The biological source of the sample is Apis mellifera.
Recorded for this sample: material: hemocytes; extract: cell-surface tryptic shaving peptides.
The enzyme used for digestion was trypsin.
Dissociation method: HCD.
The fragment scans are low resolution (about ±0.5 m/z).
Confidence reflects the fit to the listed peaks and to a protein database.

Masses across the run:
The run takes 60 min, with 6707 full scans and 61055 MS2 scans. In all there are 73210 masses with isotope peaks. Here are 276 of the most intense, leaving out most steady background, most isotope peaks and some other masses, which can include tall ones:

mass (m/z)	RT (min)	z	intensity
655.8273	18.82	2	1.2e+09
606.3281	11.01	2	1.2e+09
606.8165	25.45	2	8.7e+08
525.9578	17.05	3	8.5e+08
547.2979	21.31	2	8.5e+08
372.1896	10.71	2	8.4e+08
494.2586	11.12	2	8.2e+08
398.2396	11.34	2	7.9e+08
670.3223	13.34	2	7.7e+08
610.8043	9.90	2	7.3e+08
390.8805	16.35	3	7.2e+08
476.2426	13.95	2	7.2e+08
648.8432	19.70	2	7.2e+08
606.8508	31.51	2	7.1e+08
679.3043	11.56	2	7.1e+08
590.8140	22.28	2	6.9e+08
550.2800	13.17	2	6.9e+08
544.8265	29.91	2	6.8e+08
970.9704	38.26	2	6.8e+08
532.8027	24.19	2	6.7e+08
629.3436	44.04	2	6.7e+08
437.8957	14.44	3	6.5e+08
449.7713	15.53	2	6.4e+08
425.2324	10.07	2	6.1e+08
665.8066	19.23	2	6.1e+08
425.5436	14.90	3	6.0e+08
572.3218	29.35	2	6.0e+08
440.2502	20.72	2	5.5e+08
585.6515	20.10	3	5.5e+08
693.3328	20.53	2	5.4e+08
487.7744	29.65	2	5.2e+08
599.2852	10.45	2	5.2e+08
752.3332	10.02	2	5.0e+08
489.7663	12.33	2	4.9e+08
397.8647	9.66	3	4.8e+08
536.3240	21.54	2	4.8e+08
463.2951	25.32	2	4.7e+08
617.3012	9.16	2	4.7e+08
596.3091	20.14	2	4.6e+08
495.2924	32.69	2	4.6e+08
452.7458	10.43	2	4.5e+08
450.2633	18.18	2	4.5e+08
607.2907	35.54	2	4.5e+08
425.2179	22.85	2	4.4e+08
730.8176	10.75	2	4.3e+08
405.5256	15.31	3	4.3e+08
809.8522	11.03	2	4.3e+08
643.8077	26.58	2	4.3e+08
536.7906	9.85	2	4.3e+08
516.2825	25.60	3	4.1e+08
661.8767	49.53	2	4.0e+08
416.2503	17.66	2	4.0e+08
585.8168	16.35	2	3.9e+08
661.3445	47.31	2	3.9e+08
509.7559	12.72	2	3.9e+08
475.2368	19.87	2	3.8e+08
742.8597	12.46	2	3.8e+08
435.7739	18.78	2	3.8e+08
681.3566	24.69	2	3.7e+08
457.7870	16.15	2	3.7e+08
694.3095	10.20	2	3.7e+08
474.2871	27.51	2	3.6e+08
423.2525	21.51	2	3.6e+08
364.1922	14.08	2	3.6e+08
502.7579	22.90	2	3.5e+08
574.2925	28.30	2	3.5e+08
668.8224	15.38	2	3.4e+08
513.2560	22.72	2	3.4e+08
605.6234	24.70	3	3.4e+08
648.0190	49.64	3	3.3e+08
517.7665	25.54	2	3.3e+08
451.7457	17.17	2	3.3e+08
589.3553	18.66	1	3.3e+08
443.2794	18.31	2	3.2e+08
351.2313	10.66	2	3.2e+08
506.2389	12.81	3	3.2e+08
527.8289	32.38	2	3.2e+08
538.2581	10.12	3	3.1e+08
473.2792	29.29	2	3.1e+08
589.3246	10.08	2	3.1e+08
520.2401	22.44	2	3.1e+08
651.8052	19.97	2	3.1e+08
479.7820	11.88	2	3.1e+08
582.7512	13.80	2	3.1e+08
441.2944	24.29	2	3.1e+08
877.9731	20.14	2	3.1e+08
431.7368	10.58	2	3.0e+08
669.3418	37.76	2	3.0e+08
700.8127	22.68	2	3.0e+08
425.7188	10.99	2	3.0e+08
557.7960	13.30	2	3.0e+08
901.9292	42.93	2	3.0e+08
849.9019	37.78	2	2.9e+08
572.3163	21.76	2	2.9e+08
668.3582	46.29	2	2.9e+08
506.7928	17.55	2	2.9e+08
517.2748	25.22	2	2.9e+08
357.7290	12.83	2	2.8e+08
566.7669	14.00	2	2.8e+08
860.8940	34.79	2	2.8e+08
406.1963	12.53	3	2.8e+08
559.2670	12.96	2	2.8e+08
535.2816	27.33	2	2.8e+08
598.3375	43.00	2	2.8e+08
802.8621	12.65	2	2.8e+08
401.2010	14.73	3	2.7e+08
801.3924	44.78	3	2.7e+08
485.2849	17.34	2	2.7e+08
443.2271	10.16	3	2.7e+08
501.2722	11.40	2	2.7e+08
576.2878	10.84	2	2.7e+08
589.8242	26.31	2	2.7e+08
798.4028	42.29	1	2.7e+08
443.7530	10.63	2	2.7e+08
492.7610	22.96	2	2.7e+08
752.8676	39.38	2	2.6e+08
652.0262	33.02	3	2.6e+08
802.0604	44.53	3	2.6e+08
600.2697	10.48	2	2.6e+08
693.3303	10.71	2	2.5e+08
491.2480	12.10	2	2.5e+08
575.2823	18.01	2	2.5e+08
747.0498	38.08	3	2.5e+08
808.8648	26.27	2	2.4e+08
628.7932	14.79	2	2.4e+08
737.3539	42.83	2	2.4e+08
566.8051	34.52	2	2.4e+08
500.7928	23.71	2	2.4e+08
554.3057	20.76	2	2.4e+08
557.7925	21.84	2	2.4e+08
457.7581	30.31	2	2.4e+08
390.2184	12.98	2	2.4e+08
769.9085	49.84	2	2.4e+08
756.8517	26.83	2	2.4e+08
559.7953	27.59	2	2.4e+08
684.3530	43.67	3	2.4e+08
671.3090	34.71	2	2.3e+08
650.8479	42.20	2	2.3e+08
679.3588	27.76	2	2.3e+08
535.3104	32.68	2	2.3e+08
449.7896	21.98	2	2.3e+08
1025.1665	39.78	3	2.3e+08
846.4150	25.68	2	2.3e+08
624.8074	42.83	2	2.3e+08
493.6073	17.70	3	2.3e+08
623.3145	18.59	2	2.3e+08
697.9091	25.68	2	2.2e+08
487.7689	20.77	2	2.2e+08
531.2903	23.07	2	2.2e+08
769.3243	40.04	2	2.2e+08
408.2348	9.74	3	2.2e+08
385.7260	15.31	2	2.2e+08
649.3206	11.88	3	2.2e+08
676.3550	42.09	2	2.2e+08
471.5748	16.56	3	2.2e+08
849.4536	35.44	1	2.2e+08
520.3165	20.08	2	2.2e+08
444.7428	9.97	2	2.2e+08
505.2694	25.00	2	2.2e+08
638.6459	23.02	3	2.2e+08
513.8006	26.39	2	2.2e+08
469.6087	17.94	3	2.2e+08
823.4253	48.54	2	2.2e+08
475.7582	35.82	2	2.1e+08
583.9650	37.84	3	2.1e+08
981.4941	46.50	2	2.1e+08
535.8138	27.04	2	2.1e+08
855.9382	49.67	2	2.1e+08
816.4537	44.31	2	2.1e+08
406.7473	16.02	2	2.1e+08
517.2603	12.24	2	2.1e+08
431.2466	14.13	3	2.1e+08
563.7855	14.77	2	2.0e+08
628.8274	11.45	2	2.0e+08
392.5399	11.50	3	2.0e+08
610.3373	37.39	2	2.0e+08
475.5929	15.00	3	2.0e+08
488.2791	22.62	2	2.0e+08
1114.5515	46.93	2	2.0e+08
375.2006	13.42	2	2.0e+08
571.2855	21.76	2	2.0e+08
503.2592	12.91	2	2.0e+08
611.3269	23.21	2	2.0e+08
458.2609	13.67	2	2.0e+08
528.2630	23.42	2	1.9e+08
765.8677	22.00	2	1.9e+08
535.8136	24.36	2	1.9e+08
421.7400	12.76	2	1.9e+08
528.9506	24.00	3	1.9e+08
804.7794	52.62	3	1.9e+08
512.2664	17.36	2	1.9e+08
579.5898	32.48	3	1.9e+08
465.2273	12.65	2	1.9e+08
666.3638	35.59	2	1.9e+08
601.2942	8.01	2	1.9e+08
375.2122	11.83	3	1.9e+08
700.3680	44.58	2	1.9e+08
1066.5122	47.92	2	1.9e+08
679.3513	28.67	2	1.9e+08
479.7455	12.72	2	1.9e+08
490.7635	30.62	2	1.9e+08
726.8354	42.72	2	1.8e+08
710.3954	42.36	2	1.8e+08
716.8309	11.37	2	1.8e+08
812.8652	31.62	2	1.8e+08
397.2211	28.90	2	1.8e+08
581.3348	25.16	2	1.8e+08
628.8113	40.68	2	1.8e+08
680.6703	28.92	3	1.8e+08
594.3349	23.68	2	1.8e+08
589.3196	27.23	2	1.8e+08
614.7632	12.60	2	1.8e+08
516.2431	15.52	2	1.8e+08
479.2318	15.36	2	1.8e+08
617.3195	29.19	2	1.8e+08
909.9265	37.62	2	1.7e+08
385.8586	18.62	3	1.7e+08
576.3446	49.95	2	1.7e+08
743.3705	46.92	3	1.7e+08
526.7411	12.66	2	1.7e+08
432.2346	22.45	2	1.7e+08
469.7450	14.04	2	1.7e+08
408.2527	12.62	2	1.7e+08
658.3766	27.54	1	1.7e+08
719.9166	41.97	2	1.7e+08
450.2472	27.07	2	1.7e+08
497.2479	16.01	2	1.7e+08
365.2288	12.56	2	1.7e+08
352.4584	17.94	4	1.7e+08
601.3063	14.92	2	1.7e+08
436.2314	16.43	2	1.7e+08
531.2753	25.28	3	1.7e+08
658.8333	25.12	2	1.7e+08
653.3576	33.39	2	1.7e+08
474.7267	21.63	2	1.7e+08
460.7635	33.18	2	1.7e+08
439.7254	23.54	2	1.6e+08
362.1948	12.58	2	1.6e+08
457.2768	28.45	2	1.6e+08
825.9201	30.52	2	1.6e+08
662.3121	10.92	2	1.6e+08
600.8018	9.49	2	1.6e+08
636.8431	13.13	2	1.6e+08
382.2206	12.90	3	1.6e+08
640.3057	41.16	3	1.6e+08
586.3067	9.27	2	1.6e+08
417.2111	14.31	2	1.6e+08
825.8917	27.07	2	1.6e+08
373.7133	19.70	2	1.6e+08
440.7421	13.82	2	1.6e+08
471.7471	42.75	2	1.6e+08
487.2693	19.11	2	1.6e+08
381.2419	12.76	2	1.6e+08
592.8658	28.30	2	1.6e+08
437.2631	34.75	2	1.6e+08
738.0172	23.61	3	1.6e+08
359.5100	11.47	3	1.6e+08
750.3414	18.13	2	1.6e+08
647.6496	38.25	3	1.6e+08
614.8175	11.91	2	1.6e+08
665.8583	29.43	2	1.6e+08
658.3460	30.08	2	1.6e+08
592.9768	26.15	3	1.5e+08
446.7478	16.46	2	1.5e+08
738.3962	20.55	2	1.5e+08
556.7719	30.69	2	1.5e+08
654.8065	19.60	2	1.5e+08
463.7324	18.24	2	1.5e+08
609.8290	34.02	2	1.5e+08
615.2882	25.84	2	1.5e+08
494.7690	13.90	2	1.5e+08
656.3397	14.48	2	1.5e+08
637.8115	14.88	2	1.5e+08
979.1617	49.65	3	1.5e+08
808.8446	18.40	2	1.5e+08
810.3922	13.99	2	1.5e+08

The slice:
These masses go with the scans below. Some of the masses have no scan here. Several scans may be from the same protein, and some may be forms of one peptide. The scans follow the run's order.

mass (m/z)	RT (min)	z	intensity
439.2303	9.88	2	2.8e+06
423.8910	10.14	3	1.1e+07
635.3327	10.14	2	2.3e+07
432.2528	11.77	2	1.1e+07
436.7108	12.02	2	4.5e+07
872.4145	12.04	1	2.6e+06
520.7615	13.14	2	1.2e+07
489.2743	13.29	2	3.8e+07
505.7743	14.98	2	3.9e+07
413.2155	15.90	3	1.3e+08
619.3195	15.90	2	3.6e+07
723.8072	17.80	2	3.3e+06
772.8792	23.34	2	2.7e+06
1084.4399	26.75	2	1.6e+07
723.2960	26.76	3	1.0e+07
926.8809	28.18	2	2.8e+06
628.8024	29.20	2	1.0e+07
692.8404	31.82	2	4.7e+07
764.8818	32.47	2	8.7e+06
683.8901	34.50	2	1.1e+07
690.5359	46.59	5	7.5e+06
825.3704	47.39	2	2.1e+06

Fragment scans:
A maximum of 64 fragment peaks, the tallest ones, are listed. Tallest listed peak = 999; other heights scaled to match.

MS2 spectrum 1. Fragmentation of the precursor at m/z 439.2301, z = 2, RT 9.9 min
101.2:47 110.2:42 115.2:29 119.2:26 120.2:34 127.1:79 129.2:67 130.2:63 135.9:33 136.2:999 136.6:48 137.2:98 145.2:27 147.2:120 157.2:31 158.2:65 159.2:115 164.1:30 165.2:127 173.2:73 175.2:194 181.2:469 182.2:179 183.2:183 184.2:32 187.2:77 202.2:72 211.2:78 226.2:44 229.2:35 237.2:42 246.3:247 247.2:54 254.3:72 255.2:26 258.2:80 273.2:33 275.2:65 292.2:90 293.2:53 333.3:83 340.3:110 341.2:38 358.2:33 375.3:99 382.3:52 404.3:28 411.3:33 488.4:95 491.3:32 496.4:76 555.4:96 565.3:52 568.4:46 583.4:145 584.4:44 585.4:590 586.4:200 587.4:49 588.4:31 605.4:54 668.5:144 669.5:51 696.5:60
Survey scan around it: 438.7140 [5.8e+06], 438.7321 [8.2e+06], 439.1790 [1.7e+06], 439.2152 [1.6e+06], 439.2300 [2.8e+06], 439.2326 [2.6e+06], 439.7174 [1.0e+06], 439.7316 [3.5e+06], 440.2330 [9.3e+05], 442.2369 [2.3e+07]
Peak labels:
254.3: b2+ +RP
583.4: b5+ +QNS
292.2: b5++
696.5: b6+ +L
164.1: y1-H2O+
237.2: b2-NH3+
565.3: b5-H2O+
129.2: a1+
226.2: a2+
555.4: a5+
668.5: a6+
136.2: immonium Y
584.4: b5+ M+1
Call: RPQNSLY
Estimated confidence: good
Source protein: Hemocytin isoform X1 (LOC411597, A0A7M7GRN2)

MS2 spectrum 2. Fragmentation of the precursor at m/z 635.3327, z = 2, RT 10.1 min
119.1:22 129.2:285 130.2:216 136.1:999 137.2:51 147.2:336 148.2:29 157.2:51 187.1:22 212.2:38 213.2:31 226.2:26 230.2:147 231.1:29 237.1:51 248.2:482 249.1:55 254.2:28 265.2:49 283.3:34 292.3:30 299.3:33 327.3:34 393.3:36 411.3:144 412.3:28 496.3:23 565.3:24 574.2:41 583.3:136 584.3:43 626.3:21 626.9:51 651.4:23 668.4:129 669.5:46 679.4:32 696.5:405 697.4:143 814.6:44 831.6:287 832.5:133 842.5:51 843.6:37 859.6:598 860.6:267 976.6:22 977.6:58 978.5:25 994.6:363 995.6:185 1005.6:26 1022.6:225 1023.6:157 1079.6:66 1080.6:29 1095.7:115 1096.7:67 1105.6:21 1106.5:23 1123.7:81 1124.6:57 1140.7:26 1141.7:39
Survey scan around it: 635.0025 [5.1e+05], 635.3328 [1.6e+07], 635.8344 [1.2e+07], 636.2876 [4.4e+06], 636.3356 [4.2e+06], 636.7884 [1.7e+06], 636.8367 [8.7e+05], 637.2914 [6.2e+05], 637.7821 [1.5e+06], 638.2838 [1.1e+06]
Compared with scan 1, the neutral mass is about 392.21 Da heavier. Recurring here: that scan's b2+, b5+ and b6+.
Peak labels:
147.2: y1+ +K
248.2: y2+ +T
411.3: y3+ +Y
254.2: b2+ +RP
496.3: b4+ +QN
583.3: b5+ +S
696.5: b6+ +L
859.6: b7+ +Y
1022.6: b8+ +Y
1123.7: b9+ +T
230.2: y2-H2O+
393.3: y3-H2O+
565.3: b5-H2O+
679.4: b6-NH3+
842.5: b7-NH3+
1005.6: b8-NH3+
1105.6: b9-H2O+
226.2: a2+
668.4: a6+
831.6: a7+
994.6: a8+
129.2: a1+ or y1-H2O+
1095.7: y9-H2O+ or a9+
136.1: immonium Y
412.3: y3+ M+1
584.3: b5+ M+1
697.4: b6+ M+1
860.6: b7+ M+1
1023.6: b8+ M+1
1124.6: b9+ M+1
Call: RPQNSLYYTK
Estimated confidence: firm
Source protein: Hemocytin isoform X1 (LOC411597, A0A7M7GRN2)

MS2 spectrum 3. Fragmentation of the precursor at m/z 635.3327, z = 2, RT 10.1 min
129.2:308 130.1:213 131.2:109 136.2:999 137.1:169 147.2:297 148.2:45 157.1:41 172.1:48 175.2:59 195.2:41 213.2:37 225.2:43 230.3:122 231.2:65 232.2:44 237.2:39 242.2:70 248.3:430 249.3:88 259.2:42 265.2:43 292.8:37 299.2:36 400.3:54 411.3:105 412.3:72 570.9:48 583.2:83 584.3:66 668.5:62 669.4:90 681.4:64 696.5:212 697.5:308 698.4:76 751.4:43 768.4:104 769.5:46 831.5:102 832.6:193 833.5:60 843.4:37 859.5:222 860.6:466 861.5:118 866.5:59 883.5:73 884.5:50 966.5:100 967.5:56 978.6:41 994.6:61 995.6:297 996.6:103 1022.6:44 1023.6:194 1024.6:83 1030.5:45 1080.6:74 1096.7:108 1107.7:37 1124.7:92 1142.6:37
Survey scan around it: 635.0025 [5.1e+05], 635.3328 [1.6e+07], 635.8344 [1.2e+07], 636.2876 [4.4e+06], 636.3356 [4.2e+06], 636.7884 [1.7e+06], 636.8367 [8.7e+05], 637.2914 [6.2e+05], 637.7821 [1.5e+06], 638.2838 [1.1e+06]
The same precursor as scan 2 and at about the same time. The peaks in common include that scan's b6+, b7+, b8+, y1+, y2+ and y3+.
Peak labels:
147.2: y1+ +K
248.3: y2+ +T
411.3: y3+ +Y
696.5: b6+
859.5: b7+ +Y
1022.6: b8+ +Y
230.3: y2-H2O+
669.4: y5-H2O+
1096.7: y9-NH3+
237.2: b2-NH3+
129.2: a1+
668.5: a6+
831.5: a7+
994.6: a8+
136.2: immonium Y
Call: RPQNSLYYTK
Estimated confidence: firm
Source protein: Hemocytin isoform X1 (LOC411597, A0A7M7GRN2)

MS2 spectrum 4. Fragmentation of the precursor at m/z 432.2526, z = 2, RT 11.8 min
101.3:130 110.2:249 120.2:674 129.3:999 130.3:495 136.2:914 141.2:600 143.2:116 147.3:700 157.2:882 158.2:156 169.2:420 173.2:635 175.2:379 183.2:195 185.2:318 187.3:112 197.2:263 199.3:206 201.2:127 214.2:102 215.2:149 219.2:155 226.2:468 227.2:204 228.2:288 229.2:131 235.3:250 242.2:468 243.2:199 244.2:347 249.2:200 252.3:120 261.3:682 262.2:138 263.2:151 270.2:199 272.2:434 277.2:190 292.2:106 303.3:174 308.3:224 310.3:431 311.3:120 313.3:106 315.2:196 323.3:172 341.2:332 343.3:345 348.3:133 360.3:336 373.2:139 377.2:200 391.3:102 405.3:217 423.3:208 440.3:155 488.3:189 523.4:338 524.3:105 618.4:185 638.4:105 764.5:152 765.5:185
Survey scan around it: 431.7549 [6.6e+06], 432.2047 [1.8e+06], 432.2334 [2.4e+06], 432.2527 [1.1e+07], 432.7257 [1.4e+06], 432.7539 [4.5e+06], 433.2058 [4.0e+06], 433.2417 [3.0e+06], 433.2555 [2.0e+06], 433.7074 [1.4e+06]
Peak labels:
147.3: y1+ +K
261.3: y2+ +N
360.3: y3+ +V
523.4: y4+ +Y
764.5: y7+ +GAI
157.2: b2+ +VG
228.2: b3+ +A
341.2: b4+ +I
323.3: b4-H2O+
129.3: a2+ or y1-H2O+
423.3: precursor-H2O++
136.2: immonium Y
524.3: y4+ M+1
Call: VGAIYVNK
Estimated confidence: firm
Source protein: Hemocytin isoform X1 (LOC411597, A0A7M7GRN2)

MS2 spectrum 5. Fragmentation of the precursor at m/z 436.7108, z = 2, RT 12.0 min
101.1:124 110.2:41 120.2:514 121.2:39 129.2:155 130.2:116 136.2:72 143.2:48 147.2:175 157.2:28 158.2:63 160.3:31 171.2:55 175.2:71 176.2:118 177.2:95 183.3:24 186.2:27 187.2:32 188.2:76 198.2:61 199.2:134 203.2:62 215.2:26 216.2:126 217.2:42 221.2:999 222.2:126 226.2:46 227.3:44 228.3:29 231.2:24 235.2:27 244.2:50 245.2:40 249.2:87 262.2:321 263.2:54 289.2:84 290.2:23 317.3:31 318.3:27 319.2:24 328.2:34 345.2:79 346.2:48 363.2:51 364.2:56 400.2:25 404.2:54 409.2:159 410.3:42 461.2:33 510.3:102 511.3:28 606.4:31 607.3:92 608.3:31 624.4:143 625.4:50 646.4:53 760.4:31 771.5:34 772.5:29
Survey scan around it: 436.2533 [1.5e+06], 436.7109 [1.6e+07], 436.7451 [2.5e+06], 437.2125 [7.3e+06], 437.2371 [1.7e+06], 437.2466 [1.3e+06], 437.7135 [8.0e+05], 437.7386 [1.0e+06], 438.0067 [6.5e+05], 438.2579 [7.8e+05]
Peak labels:
147.2: y1+ +K
262.2: y2+ +D
409.2: y3+ +F
510.3: y4+ +T
624.4: y5+ +N
771.5: y6+ +F
249.2: b2+ +TF
363.2: b3+ +N
129.2: y1-H2O+
244.2: y2-H2O+
606.4: y5-H2O+
607.3: y5-NH3+
231.2: b2-H2O+
345.2: b3-H2O+
221.2: a2+
120.2: immonium F
410.3: y3+ M+1
511.3: y4+ M+1
608.3: y5-NH3+ M+1
625.4: y5+ M+1
Call: TFNTFDK
Estimated confidence: firm
Source protein: Hemocytin isoform X1 (LOC411597, A0A7M7GRN2)

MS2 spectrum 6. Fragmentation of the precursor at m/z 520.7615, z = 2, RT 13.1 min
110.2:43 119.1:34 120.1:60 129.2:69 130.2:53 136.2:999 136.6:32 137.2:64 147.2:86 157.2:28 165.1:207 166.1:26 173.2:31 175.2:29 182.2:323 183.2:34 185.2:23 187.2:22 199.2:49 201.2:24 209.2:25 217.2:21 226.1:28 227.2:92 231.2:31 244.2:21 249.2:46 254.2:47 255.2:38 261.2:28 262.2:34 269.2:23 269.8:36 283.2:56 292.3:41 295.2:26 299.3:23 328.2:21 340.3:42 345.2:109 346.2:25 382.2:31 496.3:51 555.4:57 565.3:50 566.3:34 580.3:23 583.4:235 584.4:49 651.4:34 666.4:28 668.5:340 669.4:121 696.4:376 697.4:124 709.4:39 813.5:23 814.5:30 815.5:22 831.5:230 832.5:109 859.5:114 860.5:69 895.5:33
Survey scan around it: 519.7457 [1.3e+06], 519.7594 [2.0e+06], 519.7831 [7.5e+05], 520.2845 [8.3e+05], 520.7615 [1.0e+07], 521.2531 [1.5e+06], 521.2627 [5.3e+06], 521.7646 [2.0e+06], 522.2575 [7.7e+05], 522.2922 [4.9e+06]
Compared with scan 1, this peptide measures about 163.06 Da heavier. Recurring here: that scan's b2+, b5+ and b6+.
Peak labels:
182.2: y1+ +Y
345.2: y2+ +Y
254.2: b2+ +RP
382.2: b3+ +Q
496.3: b4+ +N
583.4: b5+ +S
696.4: b6+ +L
859.5: b7+ +Y
165.1: y1-NH3+
565.3: b5-H2O+
129.2: a1+
226.1: a2+
555.4: a5+
668.5: a6+
831.5: a7+
136.2: immonium Y
584.4: b5+ M+1
697.4: b6+ M+1
860.5: b7+ M+1
Call: RPQNSLYY
Estimated confidence: firm
Source protein: Hemocytin isoform X1 (LOC411597, A0A7M7GRN2)

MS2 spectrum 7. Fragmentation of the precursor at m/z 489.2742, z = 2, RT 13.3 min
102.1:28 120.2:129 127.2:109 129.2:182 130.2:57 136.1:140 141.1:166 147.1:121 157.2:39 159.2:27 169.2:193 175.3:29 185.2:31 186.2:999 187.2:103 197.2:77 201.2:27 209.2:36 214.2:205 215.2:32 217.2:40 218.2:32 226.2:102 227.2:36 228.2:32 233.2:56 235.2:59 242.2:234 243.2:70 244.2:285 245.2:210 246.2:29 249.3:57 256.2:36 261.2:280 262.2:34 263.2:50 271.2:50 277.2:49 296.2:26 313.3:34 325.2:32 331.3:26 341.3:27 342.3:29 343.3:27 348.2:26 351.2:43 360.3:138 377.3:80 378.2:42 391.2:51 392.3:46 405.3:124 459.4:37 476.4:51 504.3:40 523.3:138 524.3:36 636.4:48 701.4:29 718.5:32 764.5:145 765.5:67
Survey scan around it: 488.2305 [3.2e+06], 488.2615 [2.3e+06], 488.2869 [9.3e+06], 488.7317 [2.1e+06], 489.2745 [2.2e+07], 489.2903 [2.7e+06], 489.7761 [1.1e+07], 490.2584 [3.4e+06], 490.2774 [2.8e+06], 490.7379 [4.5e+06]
Compared with scan 4, this peptide measures about 114.04 Da heavier. The peaks in common include scan 4's y1+, y2+, y3+, y4+ and y7+. Shifted by that mass: that scan's b2+ to 271.2 (b3+ here).
Peak labels:
147.1: y1+ +K
261.2: y2+ +N
360.3: y3+ +V
523.3: y4+ +Y
636.4: y5+ +I
764.5: y7+ +GA
214.2: b2+ +NV
271.2: b3+ +G
129.2: y1-H2O+
244.2: y2-NH3+
197.2: b2-NH3+
325.2: b4-NH3+
186.2: a2+
136.1: immonium Y
524.3: y4+ M+1
765.5: y7+ M+1
Call: NVGAIYVNK
Estimated confidence: firm
Source protein: Hemocytin isoform X1 (LOC411597, A0A7M7GRN2)

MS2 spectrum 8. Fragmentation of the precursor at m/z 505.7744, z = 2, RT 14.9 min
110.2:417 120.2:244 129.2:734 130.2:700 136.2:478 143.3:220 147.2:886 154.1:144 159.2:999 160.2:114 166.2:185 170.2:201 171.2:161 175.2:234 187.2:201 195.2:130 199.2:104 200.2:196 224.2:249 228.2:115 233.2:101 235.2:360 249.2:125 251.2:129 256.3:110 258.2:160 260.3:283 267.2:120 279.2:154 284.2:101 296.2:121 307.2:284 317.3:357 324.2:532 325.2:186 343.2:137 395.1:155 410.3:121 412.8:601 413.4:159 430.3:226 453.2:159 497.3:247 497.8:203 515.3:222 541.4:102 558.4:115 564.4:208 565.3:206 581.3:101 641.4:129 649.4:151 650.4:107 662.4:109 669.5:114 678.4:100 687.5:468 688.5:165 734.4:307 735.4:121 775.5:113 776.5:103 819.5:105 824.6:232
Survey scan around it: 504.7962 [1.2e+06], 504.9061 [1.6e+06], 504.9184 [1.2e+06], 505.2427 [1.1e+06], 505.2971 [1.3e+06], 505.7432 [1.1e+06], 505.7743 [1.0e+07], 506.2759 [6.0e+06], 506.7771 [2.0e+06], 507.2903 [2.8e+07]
Peak labels:
147.2: y1+ +K
260.3: y2+ +L
317.3: y3+ +G
430.3: y4+ +I
558.4: y5+ +Q
687.5: y6+ +E
824.6: y7+ +H
412.8: y7++
324.2: b2+ +WH
453.2: b3+ +E
581.3: b4+ +Q
129.2: y1-H2O+
541.4: y5-NH3+
669.5: y6-H2O+
734.4: b6-NH3+
296.2: a2+
110.2: immonium H
688.5: y6+ M+1
735.4: b6-NH3+ M+1
Call: WHEQIGLK
Estimated confidence: firm
Source protein: Hemocytin isoform X1 (LOC411597, A0A7M7GRN2)

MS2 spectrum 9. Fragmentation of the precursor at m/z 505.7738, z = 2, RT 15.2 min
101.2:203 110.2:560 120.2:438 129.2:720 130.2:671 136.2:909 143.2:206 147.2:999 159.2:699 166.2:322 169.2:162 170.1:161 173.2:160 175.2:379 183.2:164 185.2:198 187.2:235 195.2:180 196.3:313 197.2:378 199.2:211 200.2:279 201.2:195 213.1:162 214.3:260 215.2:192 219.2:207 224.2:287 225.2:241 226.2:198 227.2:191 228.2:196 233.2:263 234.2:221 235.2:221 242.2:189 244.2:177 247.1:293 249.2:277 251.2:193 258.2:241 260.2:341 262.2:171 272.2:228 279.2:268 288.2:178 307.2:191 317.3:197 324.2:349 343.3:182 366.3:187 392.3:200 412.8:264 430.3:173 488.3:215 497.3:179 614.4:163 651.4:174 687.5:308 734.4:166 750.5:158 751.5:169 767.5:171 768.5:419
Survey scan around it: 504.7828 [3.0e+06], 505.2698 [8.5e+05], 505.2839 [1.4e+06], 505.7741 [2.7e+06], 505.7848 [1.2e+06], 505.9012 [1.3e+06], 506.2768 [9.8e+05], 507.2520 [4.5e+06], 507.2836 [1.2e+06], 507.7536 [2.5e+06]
The same precursor as scan 8 and at about the same time. The peaks in common include that scan's b2+, y1+, y2+, y3+, y4+, y6+ and y7++.
Peak labels:
147.2: y1+ +K
260.2: y2+ +L
317.3: y3+ +G
430.3: y4+ +I
687.5: y6+ +EQ
412.8: y7++ +H
324.2: b2+ +WH
751.5: b6+
129.2: y1-H2O+
242.2: y2-H2O+
734.4: b6-NH3+
110.2: immonium H
Call: WHEQIGLK
Estimated confidence: firm
Source protein: Hemocytin isoform X1 (LOC411597, A0A7M7GRN2)

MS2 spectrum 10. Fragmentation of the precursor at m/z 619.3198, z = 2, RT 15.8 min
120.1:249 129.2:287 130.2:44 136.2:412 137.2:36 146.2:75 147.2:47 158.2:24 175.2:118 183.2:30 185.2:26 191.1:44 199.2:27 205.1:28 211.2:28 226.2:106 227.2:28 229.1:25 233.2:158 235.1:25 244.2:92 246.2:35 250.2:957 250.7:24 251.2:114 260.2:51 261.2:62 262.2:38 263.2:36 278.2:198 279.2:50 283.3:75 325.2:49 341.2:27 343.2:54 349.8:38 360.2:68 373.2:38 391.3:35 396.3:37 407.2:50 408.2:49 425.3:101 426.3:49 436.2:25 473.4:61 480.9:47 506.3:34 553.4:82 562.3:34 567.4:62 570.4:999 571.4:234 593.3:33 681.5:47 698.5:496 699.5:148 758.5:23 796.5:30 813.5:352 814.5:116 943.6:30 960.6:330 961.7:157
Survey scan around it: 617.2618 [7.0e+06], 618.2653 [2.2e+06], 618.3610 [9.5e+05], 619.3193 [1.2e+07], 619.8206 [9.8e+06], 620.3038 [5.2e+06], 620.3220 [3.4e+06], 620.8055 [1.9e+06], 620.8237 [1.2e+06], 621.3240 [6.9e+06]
Peak labels:
175.2: y1+ +R
246.2: y2+ +A
360.2: y3+ +N
473.4: y4+ +L
570.4: y5+ +P
698.5: y6+ +K
349.8: y6++
813.5: y7+ +D
960.6: y8+ +F
480.9: y8++
278.2: b2+ +NY
425.3: b3+ +F
158.2: y1-NH3+
229.1: y2-NH3+
343.2: y3-NH3+
681.5: y6-NH3+
796.5: y7-NH3+
943.6: y8-NH3+
260.2: b2-H2O+
261.2: b2-NH3+
407.2: b3-H2O+
250.2: a2+
553.4: y5-NH3+ or y9-H2O++
120.1: immonium F
136.2: immonium Y
571.4: y5+ M+1
699.5: y6+ M+1
814.5: y7+ M+1
961.7: y8+ M+1
Call: NYFDKPLNAR
Estimated confidence: firm
Source protein: Hemocytin isoform X1 (LOC411597, A0A7M7GRN2)

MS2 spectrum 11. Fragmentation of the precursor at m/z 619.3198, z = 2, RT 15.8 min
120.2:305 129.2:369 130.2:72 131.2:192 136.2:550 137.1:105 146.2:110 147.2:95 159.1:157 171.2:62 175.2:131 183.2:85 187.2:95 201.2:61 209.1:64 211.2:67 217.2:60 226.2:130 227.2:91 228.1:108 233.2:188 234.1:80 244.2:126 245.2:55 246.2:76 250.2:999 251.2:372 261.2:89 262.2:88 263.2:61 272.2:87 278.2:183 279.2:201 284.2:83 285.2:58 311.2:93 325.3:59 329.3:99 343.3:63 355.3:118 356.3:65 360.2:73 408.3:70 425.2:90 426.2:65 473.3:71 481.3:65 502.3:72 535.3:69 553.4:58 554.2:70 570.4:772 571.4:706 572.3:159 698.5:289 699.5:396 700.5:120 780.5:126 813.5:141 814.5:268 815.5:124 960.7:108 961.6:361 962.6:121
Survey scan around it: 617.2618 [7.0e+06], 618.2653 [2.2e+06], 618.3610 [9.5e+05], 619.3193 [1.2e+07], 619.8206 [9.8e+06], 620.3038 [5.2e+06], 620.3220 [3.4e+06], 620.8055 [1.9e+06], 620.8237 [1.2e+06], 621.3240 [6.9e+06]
The same precursor as scan 10 and at about the same time. The peaks in common include scan 10's y1+, y2+, y3+, y4+, y5+, y6+, y7+ and y8+.
Peak labels:
175.2: y1+ +R
246.2: y2+ +A
360.2: y3+ +N
473.3: y4+ +L
570.4: y5+ +P
698.5: y6+ +K
813.5: y7+ +D
960.7: y8+ +F
278.2: b2+ +NY
425.2: b3+ +F
228.1: y2-H2O+
343.3: y3-NH3+
261.2: b2-NH3+
408.3: b3-NH3+
250.2: a2+
120.2: immonium F
136.2: immonium Y
Call: NYFDKPLNAR
Estimated confidence: firm
Source protein: Hemocytin isoform X1 (LOC411597, A0A7M7GRN2)

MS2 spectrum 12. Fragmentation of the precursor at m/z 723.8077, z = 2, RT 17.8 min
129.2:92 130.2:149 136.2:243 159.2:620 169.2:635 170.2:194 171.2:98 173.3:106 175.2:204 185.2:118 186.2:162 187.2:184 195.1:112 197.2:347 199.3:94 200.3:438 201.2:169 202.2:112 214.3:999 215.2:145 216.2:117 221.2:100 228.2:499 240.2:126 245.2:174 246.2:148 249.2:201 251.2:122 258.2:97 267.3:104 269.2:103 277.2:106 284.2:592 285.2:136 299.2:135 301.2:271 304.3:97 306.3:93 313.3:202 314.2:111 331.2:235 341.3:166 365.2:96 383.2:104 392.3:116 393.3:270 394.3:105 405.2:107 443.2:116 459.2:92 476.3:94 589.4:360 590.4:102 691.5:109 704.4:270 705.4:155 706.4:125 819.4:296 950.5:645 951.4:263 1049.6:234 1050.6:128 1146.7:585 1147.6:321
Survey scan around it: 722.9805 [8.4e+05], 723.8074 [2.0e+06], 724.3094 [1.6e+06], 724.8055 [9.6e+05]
Peak labels:
175.2: y1+ +R
304.3: y2+ +E
589.4: y5+ +NGN
704.4: y6+ +D
819.4: y7+ +D
950.5: y8+ +M
1049.6: y9+ +V
1146.7: y10+ +P
301.2: b2+ +WN
284.2: b2-NH3+
590.4: y5+ M+1
705.4: y6+ M+1
951.4: y8+ M+1
1050.6: y9+ M+1
1147.6: y10+ M+1
Call: WNPVMDDNGNER
Estimated confidence: firm
Source protein: Hemocytin isoform X1 (LOC411597, A0A7M7GRN2)

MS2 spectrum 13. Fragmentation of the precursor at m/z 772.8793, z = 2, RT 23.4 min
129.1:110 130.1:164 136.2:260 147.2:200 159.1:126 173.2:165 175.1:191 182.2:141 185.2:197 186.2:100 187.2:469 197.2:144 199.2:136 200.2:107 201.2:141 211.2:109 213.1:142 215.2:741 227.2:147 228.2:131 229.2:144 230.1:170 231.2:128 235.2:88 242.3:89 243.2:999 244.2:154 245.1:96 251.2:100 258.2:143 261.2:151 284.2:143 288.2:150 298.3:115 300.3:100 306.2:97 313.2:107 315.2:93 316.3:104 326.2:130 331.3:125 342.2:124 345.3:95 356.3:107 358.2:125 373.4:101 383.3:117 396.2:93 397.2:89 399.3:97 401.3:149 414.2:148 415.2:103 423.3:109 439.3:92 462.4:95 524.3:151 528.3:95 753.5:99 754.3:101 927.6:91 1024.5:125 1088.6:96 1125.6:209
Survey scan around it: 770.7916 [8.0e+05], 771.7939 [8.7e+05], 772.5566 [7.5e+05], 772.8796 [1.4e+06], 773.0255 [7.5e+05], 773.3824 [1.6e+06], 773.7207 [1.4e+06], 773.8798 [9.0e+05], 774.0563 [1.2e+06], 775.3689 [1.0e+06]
Peak labels:
147.2: y1+ +K
423.3: y3+ +FE
524.3: y4+ +T
753.5: y6+ +TQ
1088.6: y9+ +SM[+15.9949]T
243.2: b2+ +LE
356.3: b3+ +I
129.1: y1-H2O+
130.1: y1-NH3+
258.2: y2-H2O+
439.3: b4-H2O+
215.2: a2+
Call: LEITSM[+15.9949]TTQTFEK
Estimated confidence: firm
Source protein: Hemocytin isoform X1 (LOC411597, A0A7M7GRN2)

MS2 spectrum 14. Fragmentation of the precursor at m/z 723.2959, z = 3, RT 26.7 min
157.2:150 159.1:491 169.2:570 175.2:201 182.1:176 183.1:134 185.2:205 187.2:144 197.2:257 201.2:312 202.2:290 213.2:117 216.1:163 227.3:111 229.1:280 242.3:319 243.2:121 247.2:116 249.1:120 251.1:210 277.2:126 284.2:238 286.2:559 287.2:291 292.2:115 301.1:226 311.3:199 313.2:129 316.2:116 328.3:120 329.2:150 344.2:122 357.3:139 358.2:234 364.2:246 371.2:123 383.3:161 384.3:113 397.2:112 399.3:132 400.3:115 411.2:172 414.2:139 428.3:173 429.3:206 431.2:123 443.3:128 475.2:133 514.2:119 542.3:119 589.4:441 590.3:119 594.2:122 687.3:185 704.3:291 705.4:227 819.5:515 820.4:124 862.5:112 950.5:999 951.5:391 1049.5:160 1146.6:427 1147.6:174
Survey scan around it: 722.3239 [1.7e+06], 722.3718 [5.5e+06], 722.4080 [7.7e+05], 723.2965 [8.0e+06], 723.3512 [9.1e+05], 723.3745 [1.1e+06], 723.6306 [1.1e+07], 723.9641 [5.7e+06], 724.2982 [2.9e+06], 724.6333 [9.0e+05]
Relative to scan 12, this peptide measures about 721.27 Da heavier. The peaks in common include scan 12's y1+, y5+, y7+, y8+, y9+ and y10+.
Peak labels:
175.2: y1+ +R
475.2: y4+ +GNE
589.4: y5+ +N
819.5: y7+ +DD
950.5: y8+ +M
1049.5: y9+ +V
1146.6: y10+ +P
316.2: b3+ +SNN
286.2: y2-H2O+
687.3: y6-NH3+
704.3: y6+ or b6-H2O+
159.1: immonium W
590.3: y5+ M+1
820.4: y7+ M+1
951.5: y8+ M+1
1147.6: y10+ M+1
Call: SNNDYQWNPVMDDNGNER
Estimated confidence: firm
Source protein: Hemocytin isoform X1 (LOC411597, A0A7M7GRN2)

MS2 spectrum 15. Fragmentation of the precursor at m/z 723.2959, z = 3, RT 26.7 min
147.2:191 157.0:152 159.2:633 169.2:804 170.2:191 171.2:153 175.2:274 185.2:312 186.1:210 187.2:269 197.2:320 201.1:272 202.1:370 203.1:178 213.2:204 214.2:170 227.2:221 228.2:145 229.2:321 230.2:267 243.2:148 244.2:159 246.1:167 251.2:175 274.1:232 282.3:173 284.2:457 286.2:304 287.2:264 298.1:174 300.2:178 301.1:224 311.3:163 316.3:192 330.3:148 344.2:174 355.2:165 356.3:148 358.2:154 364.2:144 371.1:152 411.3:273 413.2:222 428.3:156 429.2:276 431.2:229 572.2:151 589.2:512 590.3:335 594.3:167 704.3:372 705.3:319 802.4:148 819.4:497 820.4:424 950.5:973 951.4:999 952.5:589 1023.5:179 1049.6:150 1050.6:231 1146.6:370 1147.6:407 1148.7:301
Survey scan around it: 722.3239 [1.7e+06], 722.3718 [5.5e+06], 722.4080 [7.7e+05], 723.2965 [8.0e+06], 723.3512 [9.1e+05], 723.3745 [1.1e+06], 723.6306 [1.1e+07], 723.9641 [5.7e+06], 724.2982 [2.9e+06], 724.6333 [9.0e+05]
Same precursor as scan 14 and at about the same time. Shared peaks include scan 14's b3+, y1+, y5+, y7+, y8+, y9+ and y10+.
Peak labels:
175.2: y1+ +R
589.2: y5+
704.3: y6+ +D
819.4: y7+ +D
950.5: y8+ +M
1049.6: y9+ +V
1146.6: y10+ +P
202.1: b2+ +SN
316.3: b3+ +N
431.2: b4+ +D
594.3: b5+ +Y
298.1: b3-H2O+
413.2: b4-H2O+
159.2: immonium W
Call: SNNDYQWNPVMDDNGNER
Estimated confidence: firm
Source protein: Hemocytin isoform X1 (LOC411597, A0A7M7GRN2)

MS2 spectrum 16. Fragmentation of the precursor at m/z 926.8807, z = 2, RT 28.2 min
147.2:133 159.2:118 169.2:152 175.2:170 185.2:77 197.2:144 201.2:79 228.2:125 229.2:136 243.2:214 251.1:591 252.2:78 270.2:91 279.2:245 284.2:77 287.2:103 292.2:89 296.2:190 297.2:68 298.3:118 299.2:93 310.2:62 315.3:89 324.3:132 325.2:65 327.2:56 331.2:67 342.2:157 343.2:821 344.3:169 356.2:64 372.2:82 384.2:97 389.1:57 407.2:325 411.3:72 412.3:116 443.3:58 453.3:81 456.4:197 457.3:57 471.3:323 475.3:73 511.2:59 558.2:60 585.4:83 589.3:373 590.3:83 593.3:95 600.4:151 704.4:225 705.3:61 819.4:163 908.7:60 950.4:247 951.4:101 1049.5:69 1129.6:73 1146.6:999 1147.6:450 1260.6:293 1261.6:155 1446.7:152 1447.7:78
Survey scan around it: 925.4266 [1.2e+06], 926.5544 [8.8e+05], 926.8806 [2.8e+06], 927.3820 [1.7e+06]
Compared with scan 14, the neutral mass is about 315.12 Da lighter. Recurring here: scan 14's y1+, y4+, y5+, y7+, y8+, y9+ and y10+.
Peak labels:
175.2: y1+ +R
475.3: y4+ +GNE
589.3: y5+ +N
704.4: y6+ +D
819.4: y7+ +D
950.4: y8+ +M
1049.5: y9+ +V
1146.6: y10+ +P
1260.6: y11+ +N
1446.7: y12+ +W
279.2: b2+ +DY
407.2: b3+ +Q
593.3: b4+ +W
287.2: y2-NH3+
1129.6: y10-NH3+
389.1: b3-H2O+
251.1: a2+
159.2: immonium W
590.3: y5+ M+1
705.3: y6+ M+1
951.4: y8+ M+1
1147.6: y10+ M+1
1261.6: y11+ M+1
1447.7: y12+ M+1
Call: DYQWNPVMDDNGNER
Estimated confidence: firm
Source protein: Hemocytin isoform X1 (LOC411597, A0A7M7GRN2)

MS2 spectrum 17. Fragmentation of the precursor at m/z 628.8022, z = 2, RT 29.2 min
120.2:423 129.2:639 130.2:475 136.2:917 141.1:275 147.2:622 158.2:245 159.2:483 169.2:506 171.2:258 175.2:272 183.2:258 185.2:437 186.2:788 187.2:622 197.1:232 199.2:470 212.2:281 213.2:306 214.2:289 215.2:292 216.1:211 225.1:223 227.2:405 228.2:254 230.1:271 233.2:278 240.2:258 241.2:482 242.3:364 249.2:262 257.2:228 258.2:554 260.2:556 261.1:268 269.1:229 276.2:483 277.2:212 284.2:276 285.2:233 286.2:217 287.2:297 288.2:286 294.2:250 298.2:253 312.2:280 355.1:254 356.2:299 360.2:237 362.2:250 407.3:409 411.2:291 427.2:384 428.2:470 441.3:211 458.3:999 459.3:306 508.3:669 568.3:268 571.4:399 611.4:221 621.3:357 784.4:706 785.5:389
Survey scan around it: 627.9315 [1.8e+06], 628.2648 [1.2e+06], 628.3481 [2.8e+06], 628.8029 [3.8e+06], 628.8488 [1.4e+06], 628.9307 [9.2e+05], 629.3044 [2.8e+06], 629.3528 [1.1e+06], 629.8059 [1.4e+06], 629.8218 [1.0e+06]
Peak labels:
147.2: y1+ +K
276.2: y2+ +E
407.3: y3+ +M
508.3: y4+ +T
621.3: y5+ +I
784.4: y6+ +Y
186.2: b2+ +AN
287.2: b3+ +T
129.2: y1-H2O+
269.1: b3-H2O+
158.2: a2+
136.2: immonium Y
159.2: immonium W
785.5: y6+ M+1
Call: ANTWYITMEK
Estimated confidence: firm
Source protein: Hemocytin isoform X1 (LOC411597, A0A7M7GRN2)

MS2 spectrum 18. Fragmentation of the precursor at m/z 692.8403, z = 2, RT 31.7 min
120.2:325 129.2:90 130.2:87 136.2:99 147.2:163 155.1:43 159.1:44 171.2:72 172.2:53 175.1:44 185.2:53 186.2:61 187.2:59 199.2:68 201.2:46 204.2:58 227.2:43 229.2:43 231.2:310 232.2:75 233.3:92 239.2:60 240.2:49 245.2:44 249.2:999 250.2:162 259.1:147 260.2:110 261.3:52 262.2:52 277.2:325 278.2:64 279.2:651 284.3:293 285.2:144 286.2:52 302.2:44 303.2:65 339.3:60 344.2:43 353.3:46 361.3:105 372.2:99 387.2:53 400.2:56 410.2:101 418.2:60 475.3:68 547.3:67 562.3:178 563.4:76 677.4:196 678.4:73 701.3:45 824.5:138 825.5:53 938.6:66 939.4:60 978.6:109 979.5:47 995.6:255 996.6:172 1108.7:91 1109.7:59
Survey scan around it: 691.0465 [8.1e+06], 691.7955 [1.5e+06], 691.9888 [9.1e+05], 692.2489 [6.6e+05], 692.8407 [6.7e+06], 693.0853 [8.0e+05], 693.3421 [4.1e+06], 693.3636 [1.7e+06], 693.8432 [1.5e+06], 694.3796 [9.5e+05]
Peak labels:
147.2: y1+ +K
260.2: y2+ +I
361.3: y3+ +T
475.3: y4+ +N
562.3: y5+ +S
677.4: y6+ +D
339.3: y6++
824.5: y7+ +F
938.6: y8+ +N
995.6: y9+ +G
1108.7: y10+ +L
277.2: b2+ +EF
129.2: y1-H2O+
344.2: y3-NH3+
259.1: b2-H2O+
372.2: b3-H2O+
249.2: a2+
120.2: immonium F
563.4: y5+ M+1
678.4: y6+ M+1
825.5: y7+ M+1
996.6: y9+ M+1
1109.7: y10+ M+1
Call: EFLGNFDSNTIK
Estimated confidence: firm
Source protein: Hemocytin isoform X1 (LOC411597, A0A7M7GRN2)

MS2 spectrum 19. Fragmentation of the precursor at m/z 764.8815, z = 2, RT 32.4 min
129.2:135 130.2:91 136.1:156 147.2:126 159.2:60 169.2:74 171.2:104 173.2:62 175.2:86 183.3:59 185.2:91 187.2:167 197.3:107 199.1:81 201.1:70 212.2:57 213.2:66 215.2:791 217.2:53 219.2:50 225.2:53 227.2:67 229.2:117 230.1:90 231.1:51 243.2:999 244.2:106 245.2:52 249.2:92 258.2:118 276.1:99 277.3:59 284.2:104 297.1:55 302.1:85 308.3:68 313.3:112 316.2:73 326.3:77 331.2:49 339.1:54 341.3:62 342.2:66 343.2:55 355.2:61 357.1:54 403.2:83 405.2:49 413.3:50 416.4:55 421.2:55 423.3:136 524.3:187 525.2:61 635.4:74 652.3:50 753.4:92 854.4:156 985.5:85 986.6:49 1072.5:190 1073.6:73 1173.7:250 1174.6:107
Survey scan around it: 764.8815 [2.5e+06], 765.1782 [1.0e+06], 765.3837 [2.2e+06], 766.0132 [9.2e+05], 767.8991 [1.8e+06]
Relative to scan 13, the neutral mass is about 16.00 Da lighter. Shared peaks include scan 13's b2+, y1+, y3+, y4+ and y6+. Shifted by that mass: that scan's y9+ to 1072.5.
Peak labels:
147.2: y1+ +K
276.1: y2+ +E
423.3: y3+ +F
524.3: y4+ +T
652.3: y5+ +Q
753.4: y6+ +T
854.4: y7+ +T
985.5: y8+ +M
1072.5: y9+ +S
1173.7: y10+ +T
243.2: b2+ +LE
129.2: y1-H2O+
258.2: y2-H2O+
405.2: y3-H2O+
635.4: y5-NH3+
225.2: b2-H2O+
215.2: a2+
525.2: y4+ M+1
986.6: y8+ M+1
1073.6: y9+ M+1
1174.6: y10+ M+1
Call: LEITSMTTQTFEK
Estimated confidence: firm
Source protein: Hemocytin isoform X1 (LOC411597, A0A7M7GRN2)

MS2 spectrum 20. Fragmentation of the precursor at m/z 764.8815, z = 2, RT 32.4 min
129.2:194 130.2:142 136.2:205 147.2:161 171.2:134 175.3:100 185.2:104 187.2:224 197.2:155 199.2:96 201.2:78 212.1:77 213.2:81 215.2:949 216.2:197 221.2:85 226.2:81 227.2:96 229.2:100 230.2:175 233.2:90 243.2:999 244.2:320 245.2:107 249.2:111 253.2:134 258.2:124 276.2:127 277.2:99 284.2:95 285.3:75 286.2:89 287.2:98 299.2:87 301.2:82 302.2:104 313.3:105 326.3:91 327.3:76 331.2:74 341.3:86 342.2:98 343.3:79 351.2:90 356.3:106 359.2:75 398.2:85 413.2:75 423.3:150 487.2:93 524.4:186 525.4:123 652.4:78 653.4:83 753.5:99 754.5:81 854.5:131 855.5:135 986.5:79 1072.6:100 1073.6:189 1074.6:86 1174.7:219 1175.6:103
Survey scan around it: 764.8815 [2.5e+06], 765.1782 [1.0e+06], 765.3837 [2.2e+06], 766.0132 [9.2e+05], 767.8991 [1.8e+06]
Same precursor as scan 19 and at about the same time. The peaks in common include that scan's y1+, y2+, y3+, y4+, y5+, y6+, y7+ and y9+.
Peak labels:
147.2: y1+ +K
276.2: y2+ +E
423.3: y3+ +F
524.4: y4+ +T
652.4: y5+ +Q
753.5: y6+ +T
854.5: y7+ +T
1072.6: y9+ +SM
243.2: b2+ +LE
356.3: b3+ +I
129.2: y1-H2O+
258.2: y2-H2O+
215.2: a2+
Call: LEITSMTTQTFEK
Estimated confidence: firm
Source protein: Hemocytin isoform X1 (LOC411597, A0A7M7GRN2)

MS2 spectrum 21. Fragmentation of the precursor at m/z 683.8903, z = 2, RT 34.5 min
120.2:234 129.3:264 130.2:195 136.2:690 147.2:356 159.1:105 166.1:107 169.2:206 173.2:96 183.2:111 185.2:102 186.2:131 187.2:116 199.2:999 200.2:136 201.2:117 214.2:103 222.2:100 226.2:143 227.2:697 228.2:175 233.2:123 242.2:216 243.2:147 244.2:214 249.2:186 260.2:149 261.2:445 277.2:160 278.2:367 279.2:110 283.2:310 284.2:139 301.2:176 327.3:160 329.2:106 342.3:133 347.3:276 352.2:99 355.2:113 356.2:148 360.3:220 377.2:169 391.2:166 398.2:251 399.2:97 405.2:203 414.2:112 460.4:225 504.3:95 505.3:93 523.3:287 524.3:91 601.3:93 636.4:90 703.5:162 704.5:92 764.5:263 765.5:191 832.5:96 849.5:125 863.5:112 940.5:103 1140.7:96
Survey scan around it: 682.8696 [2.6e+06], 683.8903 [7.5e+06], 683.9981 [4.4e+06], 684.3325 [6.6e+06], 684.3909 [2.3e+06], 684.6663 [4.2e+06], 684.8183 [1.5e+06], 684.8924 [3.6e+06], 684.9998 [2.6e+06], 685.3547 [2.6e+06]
Against scan 7, the neutral mass is about 389.23 Da heavier. Shared peaks include scan 7's y1+, y2+, y3+, y4+, y5+ and y7+.
Peak labels:
147.2: y1+ +K
261.2: y2+ +N
360.3: y3+ +V
523.3: y4+ +Y
636.4: y5+ +I
764.5: y7+ +GA
863.5: y8+ +V
1140.7: y10+ +YN
227.2: b2+ +IL
504.3: b4+ +YN
129.3: y1-H2O+
244.2: y2-NH3+
342.3: y3-H2O+
199.2: a2+
703.5: a7+
136.2: immonium Y
524.3: y4+ M+1
Call: ILYNVGAIYVNK
Estimated confidence: firm
Source protein: Hemocytin isoform X1 (LOC411597, A0A7M7GRN2)

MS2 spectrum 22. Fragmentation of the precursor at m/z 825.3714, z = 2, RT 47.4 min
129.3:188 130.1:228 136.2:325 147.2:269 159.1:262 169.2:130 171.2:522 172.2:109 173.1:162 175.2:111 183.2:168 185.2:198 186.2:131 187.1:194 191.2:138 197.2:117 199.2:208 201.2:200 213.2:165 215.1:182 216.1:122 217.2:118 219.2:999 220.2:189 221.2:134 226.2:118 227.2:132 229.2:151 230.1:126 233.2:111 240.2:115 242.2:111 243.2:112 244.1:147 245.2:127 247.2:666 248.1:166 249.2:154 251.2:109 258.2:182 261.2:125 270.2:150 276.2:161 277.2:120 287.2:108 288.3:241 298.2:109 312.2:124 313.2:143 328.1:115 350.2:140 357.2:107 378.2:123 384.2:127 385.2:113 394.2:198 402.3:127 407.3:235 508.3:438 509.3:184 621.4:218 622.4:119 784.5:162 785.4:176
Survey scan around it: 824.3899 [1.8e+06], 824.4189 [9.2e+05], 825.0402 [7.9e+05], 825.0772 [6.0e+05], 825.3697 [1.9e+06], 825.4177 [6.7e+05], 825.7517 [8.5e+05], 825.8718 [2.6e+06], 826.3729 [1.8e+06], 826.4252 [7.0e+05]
Against scan 17, the neutral mass is about 393.14 Da heavier. Shared peaks include that scan's y1+, y2+, y3+, y4+, y5+ and y6+.
Peak labels:
147.2: y1+ +K
276.2: y2+ +E
407.3: y3+ +M
508.3: y4+ +T
621.4: y5+ +I
784.5: y6+ +Y
247.2: b2+ +DM
394.2: b3+ +F
130.1: y1-NH3+
258.2: y2-H2O+
229.2: b2-H2O+
219.2: a2+
136.2: immonium Y
159.1: immonium W
509.3: y4+ M+1
622.4: y5+ M+1
Call: DMFANTWYITMEK
Estimated confidence: firm
Source protein: Hemocytin isoform X1 (LOC411597, A0A7M7GRN2)

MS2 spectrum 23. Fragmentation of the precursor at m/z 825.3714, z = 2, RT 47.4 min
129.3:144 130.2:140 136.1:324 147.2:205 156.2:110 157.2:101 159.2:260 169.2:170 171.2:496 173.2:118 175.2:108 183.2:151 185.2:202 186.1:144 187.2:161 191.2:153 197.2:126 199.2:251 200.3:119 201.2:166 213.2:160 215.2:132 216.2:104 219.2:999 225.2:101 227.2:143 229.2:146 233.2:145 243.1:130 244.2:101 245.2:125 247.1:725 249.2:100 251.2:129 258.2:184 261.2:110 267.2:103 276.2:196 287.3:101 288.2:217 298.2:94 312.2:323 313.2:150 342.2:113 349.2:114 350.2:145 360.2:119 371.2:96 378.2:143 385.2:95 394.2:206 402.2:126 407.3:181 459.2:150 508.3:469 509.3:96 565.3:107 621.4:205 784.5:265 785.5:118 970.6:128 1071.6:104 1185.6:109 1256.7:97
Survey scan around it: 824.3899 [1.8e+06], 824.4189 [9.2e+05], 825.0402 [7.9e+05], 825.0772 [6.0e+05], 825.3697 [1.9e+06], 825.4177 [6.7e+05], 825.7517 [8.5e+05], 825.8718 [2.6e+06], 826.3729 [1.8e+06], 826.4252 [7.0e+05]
Same precursor as scan 22 and at about the same time. Recurring here: that scan's b2+, b3+, y1+, y2+, y3+, y4+, y5+ and y6+.
Peak labels:
147.2: y1+ +K
276.2: y2+ +E
407.3: y3+ +M
508.3: y4+ +T
621.4: y5+ +I
784.5: y6+ +Y
970.6: y7+ +W
1071.6: y8+ +T
1185.6: y9+ +N
1256.7: y10+ +A
247.1: b2+ +DM
394.2: b3+ +F
129.3: y1-H2O+
258.2: y2-H2O+
229.2: b2-H2O+
219.2: a2+
136.1: immonium Y
159.2: immonium W
509.3: y4+ M+1
785.5: y6+ M+1
Call: DMFANTWYITMEK
Estimated confidence: firm
Source protein: Hemocytin isoform X1 (LOC411597, A0A7M7GRN2)

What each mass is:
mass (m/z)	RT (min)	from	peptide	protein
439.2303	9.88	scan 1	RPQNSLY	Hemocytin isoform X1 (A0A7M7GRN2)
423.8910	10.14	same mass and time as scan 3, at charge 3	RPQNSLYYTK	Hemocytin isoform X1 (A0A7M7GRN2)
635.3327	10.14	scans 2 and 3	RPQNSLYYTK	Hemocytin isoform X1 (A0A7M7GRN2)
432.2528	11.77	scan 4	VGAIYVNK	Hemocytin isoform X1 (A0A7M7GRN2)
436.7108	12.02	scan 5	TFNTFDK	Hemocytin isoform X1 (A0A7M7GRN2)
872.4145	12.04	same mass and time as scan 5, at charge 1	TFNTFDK	Hemocytin isoform X1 (A0A7M7GRN2)
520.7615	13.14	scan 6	RPQNSLYY	Hemocytin isoform X1 (A0A7M7GRN2)
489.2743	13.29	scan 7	NVGAIYVNK	Hemocytin isoform X1 (A0A7M7GRN2)
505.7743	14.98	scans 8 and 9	WHEQIGLK	Hemocytin isoform X1 (A0A7M7GRN2)
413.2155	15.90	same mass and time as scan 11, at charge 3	NYFDKPLNAR	Hemocytin isoform X1 (A0A7M7GRN2)
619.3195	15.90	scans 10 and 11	NYFDKPLNAR	Hemocytin isoform X1 (A0A7M7GRN2)
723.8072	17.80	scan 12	WNPVMDDNGNER	Hemocytin isoform X1 (A0A7M7GRN2)
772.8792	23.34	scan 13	LEITSM[+15.9949]TTQTFEK	Hemocytin isoform X1 (A0A7M7GRN2)
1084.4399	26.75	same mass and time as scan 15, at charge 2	SNNDYQWNPVMDDNGNER	Hemocytin isoform X1 (A0A7M7GRN2)
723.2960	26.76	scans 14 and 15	SNNDYQWNPVMDDNGNER	Hemocytin isoform X1 (A0A7M7GRN2)
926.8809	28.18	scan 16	DYQWNPVMDDNGNER	Hemocytin isoform X1 (A0A7M7GRN2)
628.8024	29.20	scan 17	ANTWYITMEK	Hemocytin isoform X1 (A0A7M7GRN2)
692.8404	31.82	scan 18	EFLGNFDSNTIK	Hemocytin isoform X1 (A0A7M7GRN2)
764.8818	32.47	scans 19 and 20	LEITSMTTQTFEK	Hemocytin isoform X1 (A0A7M7GRN2)
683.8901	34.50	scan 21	ILYNVGAIYVNK	Hemocytin isoform X1 (A0A7M7GRN2)
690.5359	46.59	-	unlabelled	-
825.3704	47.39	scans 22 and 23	DMFANTWYITMEK	Hemocytin isoform X1 (A0A7M7GRN2)

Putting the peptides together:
- Scans 1, 2, 3, 4, 5, 6, 7, 8, 9, 10, 11, 12, 13, 14, 15, 16, 17, 18, 19, 20, 21, 22 and 23: 16 peptides of Hemocytin isoform X1 (LOC411597, A0A7M7GRN2). These scans cover residues 2240-2269, 2271-2280, 2289-2296, 2315-2327, 2368-2379, 2500-2509, 2619-2625 and 2640-2652 of its 3923 residues.